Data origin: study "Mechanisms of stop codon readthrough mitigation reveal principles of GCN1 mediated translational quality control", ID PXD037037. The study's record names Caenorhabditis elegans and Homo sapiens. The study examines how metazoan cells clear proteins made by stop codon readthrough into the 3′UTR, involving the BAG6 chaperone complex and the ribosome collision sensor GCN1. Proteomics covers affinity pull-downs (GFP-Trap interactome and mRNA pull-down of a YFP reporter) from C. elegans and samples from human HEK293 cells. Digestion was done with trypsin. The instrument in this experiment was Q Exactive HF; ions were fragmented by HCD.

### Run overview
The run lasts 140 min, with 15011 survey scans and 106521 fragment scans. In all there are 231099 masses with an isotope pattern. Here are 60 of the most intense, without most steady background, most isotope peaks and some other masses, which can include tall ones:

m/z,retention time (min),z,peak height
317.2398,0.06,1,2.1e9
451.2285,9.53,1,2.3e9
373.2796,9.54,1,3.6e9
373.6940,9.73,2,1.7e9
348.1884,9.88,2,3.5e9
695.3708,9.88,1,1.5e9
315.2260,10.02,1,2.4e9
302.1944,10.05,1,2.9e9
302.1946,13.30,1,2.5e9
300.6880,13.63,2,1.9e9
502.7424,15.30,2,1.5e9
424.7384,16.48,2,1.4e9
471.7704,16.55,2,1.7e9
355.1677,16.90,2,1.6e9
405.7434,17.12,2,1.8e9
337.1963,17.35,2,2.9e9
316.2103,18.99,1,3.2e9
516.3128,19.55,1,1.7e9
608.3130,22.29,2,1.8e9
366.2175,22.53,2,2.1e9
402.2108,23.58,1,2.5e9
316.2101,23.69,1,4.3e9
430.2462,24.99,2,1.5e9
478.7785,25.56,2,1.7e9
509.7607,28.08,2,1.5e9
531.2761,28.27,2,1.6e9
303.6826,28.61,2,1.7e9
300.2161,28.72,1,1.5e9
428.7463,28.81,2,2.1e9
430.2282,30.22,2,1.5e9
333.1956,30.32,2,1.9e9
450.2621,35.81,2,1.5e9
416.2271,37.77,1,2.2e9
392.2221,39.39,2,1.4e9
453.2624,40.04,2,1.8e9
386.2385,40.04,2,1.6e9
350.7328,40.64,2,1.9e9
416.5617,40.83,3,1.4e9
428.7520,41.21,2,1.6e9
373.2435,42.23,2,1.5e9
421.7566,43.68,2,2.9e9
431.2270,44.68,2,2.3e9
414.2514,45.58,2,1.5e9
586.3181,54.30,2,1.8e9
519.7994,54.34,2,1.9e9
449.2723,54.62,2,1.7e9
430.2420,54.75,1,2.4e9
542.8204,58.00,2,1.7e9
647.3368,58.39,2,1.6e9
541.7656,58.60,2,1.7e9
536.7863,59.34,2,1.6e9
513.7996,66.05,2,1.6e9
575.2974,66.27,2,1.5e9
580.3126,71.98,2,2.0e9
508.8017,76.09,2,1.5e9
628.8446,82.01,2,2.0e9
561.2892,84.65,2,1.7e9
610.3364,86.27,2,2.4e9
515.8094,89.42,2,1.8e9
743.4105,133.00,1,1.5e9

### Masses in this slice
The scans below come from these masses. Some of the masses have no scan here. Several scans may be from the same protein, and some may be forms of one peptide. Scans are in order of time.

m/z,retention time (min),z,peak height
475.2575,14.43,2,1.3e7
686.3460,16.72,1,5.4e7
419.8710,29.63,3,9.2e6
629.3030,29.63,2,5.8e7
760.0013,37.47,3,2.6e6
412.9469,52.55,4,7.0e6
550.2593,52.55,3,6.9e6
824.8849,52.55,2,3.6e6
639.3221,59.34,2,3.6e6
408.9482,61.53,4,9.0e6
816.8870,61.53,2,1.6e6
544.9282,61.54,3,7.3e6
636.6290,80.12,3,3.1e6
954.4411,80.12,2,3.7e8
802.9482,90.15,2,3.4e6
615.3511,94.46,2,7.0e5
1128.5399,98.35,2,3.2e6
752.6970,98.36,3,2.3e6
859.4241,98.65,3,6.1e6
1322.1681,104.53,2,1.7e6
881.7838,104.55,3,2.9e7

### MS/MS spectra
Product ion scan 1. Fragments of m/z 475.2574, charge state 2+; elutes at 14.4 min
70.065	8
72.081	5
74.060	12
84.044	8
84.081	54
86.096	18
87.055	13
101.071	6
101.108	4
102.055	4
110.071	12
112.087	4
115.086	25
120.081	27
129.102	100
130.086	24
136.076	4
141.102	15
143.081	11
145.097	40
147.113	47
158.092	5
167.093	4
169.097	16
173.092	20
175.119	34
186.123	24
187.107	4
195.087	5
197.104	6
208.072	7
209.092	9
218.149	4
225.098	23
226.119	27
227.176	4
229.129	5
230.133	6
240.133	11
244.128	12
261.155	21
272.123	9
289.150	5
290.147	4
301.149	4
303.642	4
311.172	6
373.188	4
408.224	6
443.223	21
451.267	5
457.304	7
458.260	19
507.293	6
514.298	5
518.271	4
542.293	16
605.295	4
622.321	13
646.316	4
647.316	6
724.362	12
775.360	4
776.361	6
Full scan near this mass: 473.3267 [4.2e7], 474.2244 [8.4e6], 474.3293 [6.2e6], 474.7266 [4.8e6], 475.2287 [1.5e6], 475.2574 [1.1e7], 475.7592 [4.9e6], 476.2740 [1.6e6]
Peak labels:
147.113 y1
261.155 y2
408.224 y3
507.293 y4
622.321 y5
143.081 b2
443.223 b4
542.293 b5
129.102 y1-H2O
130.086 y1-NH3
244.128 y2-NH3
605.295 y5-NH3
311.172 b3-NH3
115.086 a2
514.298 a5
72.081 imm V
84.081 imm K-NH3
87.055 imm N
101.108 imm K
120.081 imm F
Top candidate: AAK(cam)DVFNK (0.80); or (cam)-AAKDVFNK (0.10)
Same sequence; the site is what is uncertain.
Source protein: Non-selective voltage-gated ion channel VDAC3 (VDAC3, Q9Y277, Homo sapiens)

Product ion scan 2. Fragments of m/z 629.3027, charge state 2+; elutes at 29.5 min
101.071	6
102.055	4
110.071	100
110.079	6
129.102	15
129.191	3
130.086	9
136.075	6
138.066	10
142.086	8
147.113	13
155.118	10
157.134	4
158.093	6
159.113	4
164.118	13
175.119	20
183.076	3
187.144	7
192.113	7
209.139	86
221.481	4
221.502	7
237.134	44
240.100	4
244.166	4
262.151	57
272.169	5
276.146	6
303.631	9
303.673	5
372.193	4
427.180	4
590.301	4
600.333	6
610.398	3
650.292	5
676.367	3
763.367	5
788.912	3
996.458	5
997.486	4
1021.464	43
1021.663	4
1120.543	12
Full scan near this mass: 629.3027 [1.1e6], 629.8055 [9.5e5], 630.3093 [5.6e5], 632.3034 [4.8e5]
Peak labels:
175.119 y1
262.151 y2
650.292 y5
763.367 y6
1021.464 y9
1120.543 y10
237.134 b2
996.458 b9
158.093 y1-NH3
276.146 b3-H2O
590.301 b6-H2O
209.139 a2
110.071 imm H
Top candidate: HVGSNLC(cam)LDSR (0.99)
Source protein: Polypeptide N-acetylgalactosaminyltransferase 2 (GALNT2, Q10471, Homo sapiens)

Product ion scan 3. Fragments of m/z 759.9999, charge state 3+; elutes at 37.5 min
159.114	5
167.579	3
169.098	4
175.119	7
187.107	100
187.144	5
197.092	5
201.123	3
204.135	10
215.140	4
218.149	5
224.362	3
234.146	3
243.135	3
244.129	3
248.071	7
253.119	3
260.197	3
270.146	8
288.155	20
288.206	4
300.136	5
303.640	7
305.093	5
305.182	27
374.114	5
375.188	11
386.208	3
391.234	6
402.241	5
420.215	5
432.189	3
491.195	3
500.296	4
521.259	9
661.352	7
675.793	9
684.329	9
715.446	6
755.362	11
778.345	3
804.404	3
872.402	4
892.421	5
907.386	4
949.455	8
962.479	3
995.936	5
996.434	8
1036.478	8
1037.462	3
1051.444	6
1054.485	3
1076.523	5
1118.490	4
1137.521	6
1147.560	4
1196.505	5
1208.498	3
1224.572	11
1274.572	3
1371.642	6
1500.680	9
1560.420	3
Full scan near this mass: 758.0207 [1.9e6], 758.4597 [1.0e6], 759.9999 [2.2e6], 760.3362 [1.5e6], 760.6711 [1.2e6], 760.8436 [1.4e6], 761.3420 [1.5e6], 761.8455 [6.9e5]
Peak labels:
204.135 y2
305.182 y3
420.215 y4
521.259 y5
684.329 y6
755.362 y7
892.421 y8
949.455 y9
1036.478 y10
1137.521 y11
1224.572 y12
1371.642 y13
1500.680 y14
872.402 y17²⁺
995.936 y19²⁺
288.155 b2
375.188 b3
778.345 b7
907.386 b8
187.107 y2-NH3
270.146 b2-H2O
244.129 SGV internal
248.071 SC(cam) internal
305.093 C(cam)SG internal
996.434 y19²⁺+i
Top candidate: TK(cm)SC(cam)SGVEFSTSGHAYTDTGK (0.75)
Source protein: Non-selective voltage-gated ion channel VDAC3 (VDAC3, Q9Y277, Homo sapiens), if the peptide is right

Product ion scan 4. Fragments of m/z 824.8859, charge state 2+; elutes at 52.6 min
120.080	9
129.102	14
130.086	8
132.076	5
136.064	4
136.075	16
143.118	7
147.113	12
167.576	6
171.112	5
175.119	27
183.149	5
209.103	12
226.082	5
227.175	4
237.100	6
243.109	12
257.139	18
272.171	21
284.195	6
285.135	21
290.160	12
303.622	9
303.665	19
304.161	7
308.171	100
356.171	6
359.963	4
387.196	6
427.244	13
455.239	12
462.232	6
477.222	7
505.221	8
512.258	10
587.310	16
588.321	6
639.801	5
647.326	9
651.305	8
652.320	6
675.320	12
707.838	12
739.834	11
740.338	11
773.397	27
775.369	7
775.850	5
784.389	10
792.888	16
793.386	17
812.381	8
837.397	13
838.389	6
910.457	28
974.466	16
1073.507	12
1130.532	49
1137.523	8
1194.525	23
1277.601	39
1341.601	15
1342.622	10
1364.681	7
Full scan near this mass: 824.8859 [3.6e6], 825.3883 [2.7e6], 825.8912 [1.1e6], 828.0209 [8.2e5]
Peak labels:
175.119 y1
304.161 y2
651.305 y5
837.397 y6
974.466 y7
1137.523 y8
1194.525 y9
1341.601 y10
739.834 y11²⁺
775.369 y12²⁺
171.112 b2
308.171 b3
455.239 b4
512.258 b5
675.320 b6
812.381 b7
387.196 y3-CH4SO
587.310 y5-CH4SO
773.397 y6-CH4SO
910.457 y7-CH4SO
1073.507 y8-CH4SO
1130.532 y9-CH4SO
1277.601 y10-CH4SO
707.838 y11-CH4SO²⁺
290.160 b3-H2O
143.118 a2
427.244 a4
647.326 a6
784.389 a7
792.888 p-CH4SO²⁺
356.171 AHF internal
505.221 HFGY internal
120.080 imm F
136.075 imm Y
740.338 y11²⁺+i
793.386 p-CH4SO²⁺+i
Top candidate: VAHFGYHWSLM(ox)ER (0.99)
Source protein: NADH dehydrogenase [ubiquinone] 1 alpha subcomplex subunit 1 (NDUFA1, O15239, Homo sapiens)

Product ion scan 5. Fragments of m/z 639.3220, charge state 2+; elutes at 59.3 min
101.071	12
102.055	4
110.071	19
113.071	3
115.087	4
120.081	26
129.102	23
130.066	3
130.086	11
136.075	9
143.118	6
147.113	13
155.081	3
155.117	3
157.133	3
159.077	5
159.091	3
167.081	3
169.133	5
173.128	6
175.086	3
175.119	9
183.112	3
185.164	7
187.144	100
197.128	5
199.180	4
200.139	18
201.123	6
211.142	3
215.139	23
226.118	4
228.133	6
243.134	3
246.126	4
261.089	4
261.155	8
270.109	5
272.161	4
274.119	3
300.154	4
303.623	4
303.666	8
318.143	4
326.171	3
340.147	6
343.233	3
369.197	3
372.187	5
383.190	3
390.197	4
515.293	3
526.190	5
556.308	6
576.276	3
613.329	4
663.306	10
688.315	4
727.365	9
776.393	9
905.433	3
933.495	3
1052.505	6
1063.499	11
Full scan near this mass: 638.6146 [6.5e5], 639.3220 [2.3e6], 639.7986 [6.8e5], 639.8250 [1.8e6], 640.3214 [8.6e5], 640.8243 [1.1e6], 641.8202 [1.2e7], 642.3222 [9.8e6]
Peak labels:
147.113 y1
261.155 y2
390.197 y3
576.276 y4
663.306 y5
776.393 y6
905.433 y7
1063.499 y9
215.139 b2
272.161 b3
129.102 y1-H2O
130.086 y1-NH3
372.187 y3-H2O
197.128 b2-H2O
187.144 a2
159.077 GT internal
173.128 IS-CO internal
183.112 IS-H2O internal
201.123 IS internal
243.134 EI internal
274.119 SW internal
102.055 imm E
159.091 imm W
Top candidate: TLGTEISWENK (0.99)
Source protein: Non-selective voltage-gated ion channel VDAC3 (VDAC3, Q9Y277, Homo sapiens)

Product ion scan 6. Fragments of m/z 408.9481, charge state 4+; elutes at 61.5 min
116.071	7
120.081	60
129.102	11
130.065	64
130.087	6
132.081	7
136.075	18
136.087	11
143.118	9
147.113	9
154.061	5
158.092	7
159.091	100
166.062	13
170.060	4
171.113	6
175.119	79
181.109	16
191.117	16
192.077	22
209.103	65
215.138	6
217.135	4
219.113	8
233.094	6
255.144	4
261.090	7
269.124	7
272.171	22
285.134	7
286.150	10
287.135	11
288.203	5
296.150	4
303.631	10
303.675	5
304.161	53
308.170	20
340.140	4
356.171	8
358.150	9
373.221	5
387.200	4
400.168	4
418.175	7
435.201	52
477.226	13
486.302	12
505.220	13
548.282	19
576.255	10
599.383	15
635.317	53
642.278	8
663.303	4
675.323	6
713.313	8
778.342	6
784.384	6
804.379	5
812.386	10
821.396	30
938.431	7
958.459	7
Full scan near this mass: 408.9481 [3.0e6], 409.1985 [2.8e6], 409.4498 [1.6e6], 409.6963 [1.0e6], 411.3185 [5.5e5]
Relative to scan 4, this peptide measures about 15.99 Da lighter. The peaks in common include that scan's b2, b3, b6, b7, y1 and y2. Shifted by that mass: scan 4's y5 to 635.317, y6 to 821.396, y7 to 958.459.
Peak labels:
175.119 y1
304.161 y2
435.201 y3
548.282 y4
635.317 y5
821.396 y6
958.459 y7
663.303 y10²⁺
171.113 b2
308.170 b3
675.323 b6
812.386 b7
158.092 y1-NH3
286.150 y2-H2O
287.135 y2-NH3
418.175 y3-NH3
143.118 a2
784.384 a7
181.109 AH-CO internal
209.103 AH internal
233.094 ME-CO internal
261.090 ME internal
285.134 HF internal
356.171 AHF internal
358.150 GYH internal
387.200 WSL internal
505.220 HFGY internal
120.081 imm F
136.075 imm Y
159.091 imm W
Top candidate: VAHFGYHWSLMER (0.99)
Source protein: NADH dehydrogenase [ubiquinone] 1 alpha subcomplex subunit 1 (NDUFA1, O15239, Homo sapiens)

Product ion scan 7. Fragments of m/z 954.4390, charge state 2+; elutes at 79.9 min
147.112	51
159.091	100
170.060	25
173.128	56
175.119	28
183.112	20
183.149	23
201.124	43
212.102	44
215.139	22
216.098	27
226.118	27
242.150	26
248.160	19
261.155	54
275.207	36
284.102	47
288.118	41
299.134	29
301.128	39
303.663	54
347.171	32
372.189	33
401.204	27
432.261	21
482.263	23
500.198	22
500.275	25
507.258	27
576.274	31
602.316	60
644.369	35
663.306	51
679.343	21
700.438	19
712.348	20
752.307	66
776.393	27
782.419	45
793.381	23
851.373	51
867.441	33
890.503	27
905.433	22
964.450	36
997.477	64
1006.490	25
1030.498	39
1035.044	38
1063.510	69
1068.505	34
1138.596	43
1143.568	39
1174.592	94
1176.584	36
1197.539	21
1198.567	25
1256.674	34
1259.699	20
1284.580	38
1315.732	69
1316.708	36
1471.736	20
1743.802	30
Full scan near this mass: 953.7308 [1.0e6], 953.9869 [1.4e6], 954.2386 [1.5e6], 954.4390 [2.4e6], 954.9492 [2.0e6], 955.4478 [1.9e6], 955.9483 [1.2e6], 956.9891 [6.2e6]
Compared with scan 5, the neutral mass is about 630.23 Da heavier. The peaks in common include that scan's y1, y2, y4, y5, y6, y7 and y9.
Peak labels:
147.112 y1
261.155 y2
576.274 y4
663.306 y5
776.393 y6
905.433 y7
1006.490 y8
1063.510 y9
1176.584 y10
301.128 b2
372.189 y3-H2O
284.102 b2-NH3
288.118 GTE internal
401.204 LGTE internal
159.091 imm W
Top candidate: WNTDNTLGTEISWENK (0.99)
Source protein: Non-selective voltage-gated ion channel VDAC3 (VDAC3, Q9Y277, Homo sapiens)

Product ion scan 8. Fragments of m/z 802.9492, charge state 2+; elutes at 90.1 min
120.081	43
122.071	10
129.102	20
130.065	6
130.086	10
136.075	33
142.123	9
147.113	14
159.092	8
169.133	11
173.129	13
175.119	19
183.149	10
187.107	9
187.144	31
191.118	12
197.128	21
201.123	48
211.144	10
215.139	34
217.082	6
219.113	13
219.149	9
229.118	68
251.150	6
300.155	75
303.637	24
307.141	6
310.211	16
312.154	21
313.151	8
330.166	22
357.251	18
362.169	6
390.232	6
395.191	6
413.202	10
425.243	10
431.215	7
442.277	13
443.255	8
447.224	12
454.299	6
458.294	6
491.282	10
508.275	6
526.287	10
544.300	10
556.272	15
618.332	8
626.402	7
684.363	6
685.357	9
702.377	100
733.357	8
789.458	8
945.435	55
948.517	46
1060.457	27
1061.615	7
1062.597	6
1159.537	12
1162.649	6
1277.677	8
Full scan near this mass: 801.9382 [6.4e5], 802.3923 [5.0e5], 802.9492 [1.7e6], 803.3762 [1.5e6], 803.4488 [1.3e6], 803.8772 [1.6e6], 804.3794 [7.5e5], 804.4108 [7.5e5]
Peak labels:
147.113 y1
390.232 y3
491.282 y4
702.377 y6
948.517 y8
1061.615 y9
1162.649 y10
1277.677 y11
215.139 b2
443.255 b4
544.300 b5
129.102 y1-H2O
130.086 y1-NH3
684.363 y6-H2O
685.357 y6-NH3
197.128 b2-H2O
310.211 b3-H2O
425.243 b4-H2O
526.287 b5-H2O
187.144 a2
312.154 TLD-H2O internal
313.151 PNT internal
330.166 TLD internal
431.215 TLDT internal
556.272 PNTGK(cm) internal
120.081 imm F
Top candidate: LTLDTIFVPNTGK(cm)K (0.75)
Source protein: Non-selective voltage-gated ion channel VDAC3 (VDAC3, Q9Y277, Homo sapiens), if the peptide is right

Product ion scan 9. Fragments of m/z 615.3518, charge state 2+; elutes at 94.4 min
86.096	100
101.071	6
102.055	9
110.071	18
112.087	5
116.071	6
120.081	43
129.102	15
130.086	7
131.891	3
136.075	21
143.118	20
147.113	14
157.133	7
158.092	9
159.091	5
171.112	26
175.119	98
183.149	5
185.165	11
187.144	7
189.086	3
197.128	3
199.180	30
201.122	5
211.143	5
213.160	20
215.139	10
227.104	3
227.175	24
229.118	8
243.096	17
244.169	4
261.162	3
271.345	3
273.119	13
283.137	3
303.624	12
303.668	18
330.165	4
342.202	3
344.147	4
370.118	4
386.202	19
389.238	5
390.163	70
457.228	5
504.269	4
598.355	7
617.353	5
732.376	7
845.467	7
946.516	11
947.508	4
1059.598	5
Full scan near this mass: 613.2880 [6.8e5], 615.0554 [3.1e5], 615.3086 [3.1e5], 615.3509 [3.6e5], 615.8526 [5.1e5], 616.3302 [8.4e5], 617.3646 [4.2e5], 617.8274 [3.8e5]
Peak labels:
147.113 y1
389.238 y3
504.269 y4
617.353 y5
732.376 y6
845.467 y7
946.516 y8
1059.598 y9
171.112 b2
129.102 y1-H2O
130.086 y1-NH3
143.118 a2
330.165 TLD internal
342.202 LDL internal
344.147 DLD internal
457.228 LDLD internal
86.096 imm L/I
102.055 imm E
Top candidate: VALTLDLDLEK (0.99)
Source protein: Equilibrative nucleoside transporter 2 (SLC29A2, Q14542, Homo sapiens)

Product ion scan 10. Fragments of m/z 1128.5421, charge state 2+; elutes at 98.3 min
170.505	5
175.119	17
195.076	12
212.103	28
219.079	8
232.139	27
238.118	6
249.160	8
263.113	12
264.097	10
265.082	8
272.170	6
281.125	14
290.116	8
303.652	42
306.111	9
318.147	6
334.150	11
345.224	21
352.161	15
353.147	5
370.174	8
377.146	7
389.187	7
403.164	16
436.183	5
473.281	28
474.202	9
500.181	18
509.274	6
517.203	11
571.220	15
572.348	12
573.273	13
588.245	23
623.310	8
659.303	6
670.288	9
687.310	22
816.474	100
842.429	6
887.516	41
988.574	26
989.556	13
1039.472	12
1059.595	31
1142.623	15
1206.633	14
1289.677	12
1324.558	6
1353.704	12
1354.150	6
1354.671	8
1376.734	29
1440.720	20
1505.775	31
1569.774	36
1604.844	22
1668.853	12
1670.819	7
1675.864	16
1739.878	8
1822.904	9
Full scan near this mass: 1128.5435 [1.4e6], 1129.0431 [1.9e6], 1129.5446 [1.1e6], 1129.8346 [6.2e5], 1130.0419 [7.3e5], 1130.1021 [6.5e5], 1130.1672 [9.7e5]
Peak labels:
175.119 y1
232.139 y2
345.224 y3
473.281 y4
572.348 y5
816.474 y7
887.516 y8
988.574 y9
1059.595 y10
1206.633 y11
1353.704 y12
1440.720 y13
1569.774 y14
1668.853 y15
1739.878 y16
212.103 b2
370.174 b4
517.203 b5
588.245 b6
687.310 b7
1376.734 y13-CH4SO
1505.775 y14-CH4SO
1604.844 y15-CH4SO
195.076 b2-NH3
281.125 b3-H2O
352.161 b4-H2O
353.147 b4-NH3
500.181 b5-NH3
571.220 b6-NH3
623.310 b7-CH4SO
670.288 b7-NH3
219.079 AM(ox) internal
290.116 AM(ox)A internal
306.111 SAM(ox) internal
318.147 M(ox)AV internal
389.187 AM(ox)AV internal
403.164 PSAM(ox) internal
474.202 PSAM(ox)A internal
573.273 PSAM(ox)AV internal
Top candidate: NPSAM(ox)AVESFM(ox)ATAPFVQIGR (0.99)
Source protein: Transmembrane protein 43 (TMEM43, Q9BTV4, Homo sapiens)

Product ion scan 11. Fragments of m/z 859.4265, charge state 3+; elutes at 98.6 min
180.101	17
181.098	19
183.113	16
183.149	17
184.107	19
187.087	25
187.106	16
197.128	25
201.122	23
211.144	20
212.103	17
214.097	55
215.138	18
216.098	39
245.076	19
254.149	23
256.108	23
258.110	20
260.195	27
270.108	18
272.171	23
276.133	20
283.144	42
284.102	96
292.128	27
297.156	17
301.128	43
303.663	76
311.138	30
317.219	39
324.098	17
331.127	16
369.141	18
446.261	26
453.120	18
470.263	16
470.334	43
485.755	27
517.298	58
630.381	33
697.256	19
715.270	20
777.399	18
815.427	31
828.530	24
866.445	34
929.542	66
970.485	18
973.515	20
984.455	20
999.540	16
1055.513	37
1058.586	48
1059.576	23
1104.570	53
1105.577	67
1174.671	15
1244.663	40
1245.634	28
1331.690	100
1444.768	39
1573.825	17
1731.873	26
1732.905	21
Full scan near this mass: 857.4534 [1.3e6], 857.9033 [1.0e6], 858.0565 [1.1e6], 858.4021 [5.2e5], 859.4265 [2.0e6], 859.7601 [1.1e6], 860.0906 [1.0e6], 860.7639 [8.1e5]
Against scan 7, this peptide measures about 668.39 Da heavier. The peaks in common include scan 7's b2. Moved by the same mass: that scan's y2 to 929.542 (y8 here), y4 to 1244.663 (y10 here), y5 to 1331.690 (y11 here), y6 to 1444.768 (y12 here), y7 to 1573.825 (y13 here).
Peak labels:
260.195 y2
317.219 y3
446.261 y4
517.298 y5
630.381 y6
929.542 y8
1058.586 y9
1244.663 y10
1331.690 y11
1444.768 y12
1573.825 y13
1731.873 y15
866.445 y15²⁺
973.515 y17²⁺
301.128 b2
284.102 b2-NH3
715.270 b6-NH3
258.110 AEG internal
331.127 NTD internal
Top candidate: WNTDNTLGTEISWENK(cam)LAEGLK (0.75)
Source protein: Non-selective voltage-gated ion channel VDAC3 (VDAC3, Q9Y277, Homo sapiens), if the peptide is right

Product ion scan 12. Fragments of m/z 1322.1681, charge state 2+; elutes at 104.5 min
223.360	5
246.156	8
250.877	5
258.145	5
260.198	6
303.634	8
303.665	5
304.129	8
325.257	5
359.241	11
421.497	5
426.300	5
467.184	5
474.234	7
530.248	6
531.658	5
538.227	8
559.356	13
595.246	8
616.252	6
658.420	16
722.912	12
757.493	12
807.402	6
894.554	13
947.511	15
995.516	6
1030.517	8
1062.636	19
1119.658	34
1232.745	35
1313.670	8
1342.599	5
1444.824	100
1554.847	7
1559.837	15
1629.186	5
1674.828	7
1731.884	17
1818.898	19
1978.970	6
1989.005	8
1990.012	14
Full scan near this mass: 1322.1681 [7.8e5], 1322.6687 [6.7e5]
Peak labels:
246.156 y2
359.241 y3
559.356 y5
658.420 y6
757.493 y7
894.554 y8
1062.636 y10
1119.658 y11
1232.745 y12
1444.824 y14
722.912 y14²⁺
1559.837 y15
1731.884 y17
1818.898 y18
1989.005 y20
807.402 b8-H2O
1313.670 p-NH3²⁺
258.145 GLS internal
1990.012 y20+i
Top candidate: VSFSYAGLSGDDPDLGPAHVVTVIAR (0.99)
Source protein: Transmembrane protein 43 (TMEM43, Q9BTV4, Homo sapiens)

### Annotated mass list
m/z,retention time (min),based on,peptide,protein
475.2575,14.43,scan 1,AAK(cam)DVFNK (site uncertain),VDAC3
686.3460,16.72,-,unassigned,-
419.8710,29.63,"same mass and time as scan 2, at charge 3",HVGSNLC(cam)LDSR,GALNT2
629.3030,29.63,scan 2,HVGSNLC(cam)LDSR,GALNT2
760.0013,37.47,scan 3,TK(cm)SC(cam)SGVEFSTSGHAYTDTGK (uncertain),"VDAC3, if the peptide is right"
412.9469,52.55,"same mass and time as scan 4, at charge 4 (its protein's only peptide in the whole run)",VAHFGYHWSLM(ox)ER,NDUFA1 (rests on one peptide)
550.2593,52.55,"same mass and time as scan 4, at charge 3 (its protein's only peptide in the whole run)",VAHFGYHWSLM(ox)ER,NDUFA1 (rests on one peptide)
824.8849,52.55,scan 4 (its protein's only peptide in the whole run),VAHFGYHWSLM(ox)ER,NDUFA1 (rests on one peptide)
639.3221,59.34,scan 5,TLGTEISWENK,VDAC3
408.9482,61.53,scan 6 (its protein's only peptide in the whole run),VAHFGYHWSLMER,NDUFA1 (rests on one peptide)
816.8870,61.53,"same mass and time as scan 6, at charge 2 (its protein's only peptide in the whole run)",VAHFGYHWSLMER,NDUFA1 (rests on one peptide)
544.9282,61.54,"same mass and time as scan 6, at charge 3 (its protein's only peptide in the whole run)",VAHFGYHWSLMER,NDUFA1 (rests on one peptide)
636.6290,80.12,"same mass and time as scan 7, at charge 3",WNTDNTLGTEISWENK,VDAC3
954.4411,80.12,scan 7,WNTDNTLGTEISWENK,VDAC3
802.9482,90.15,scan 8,LTLDTIFVPNTGK(cm)K (uncertain),"VDAC3, if the peptide is right"
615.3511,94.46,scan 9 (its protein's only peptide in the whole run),VALTLDLDLEK,SLC29A2 (rests on one peptide)
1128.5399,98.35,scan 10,NPSAM(ox)AVESFM(ox)ATAPFVQIGR,TMEM43
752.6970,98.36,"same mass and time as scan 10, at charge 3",NPSAM(ox)AVESFM(ox)ATAPFVQIGR,TMEM43
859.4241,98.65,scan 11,WNTDNTLGTEISWENK(cam)LAEGLK (uncertain),"VDAC3, if the peptide is right"
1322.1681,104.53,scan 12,VSFSYAGLSGDDPDLGPAHVVTVIAR,TMEM43
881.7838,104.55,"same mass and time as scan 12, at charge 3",VSFSYAGLSGDDPDLGPAHVVTVIAR,TMEM43

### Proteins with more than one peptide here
- Scans 1, 5 and 7: 3 peptides of Non-selective voltage-gated ion channel VDAC3 (VDAC3, Q9Y277, Homo sapiens). These scans cover residues 13-20 and 75-90 of its 283 residues. Scans 3, 8 and 11 may belong here too.
- Scans 10 and 12: 2 peptides of Transmembrane protein 43 (TMEM43, Q9BTV4, Homo sapiens). These scans cover residues 169-189 and 241-266 of its 400 residues.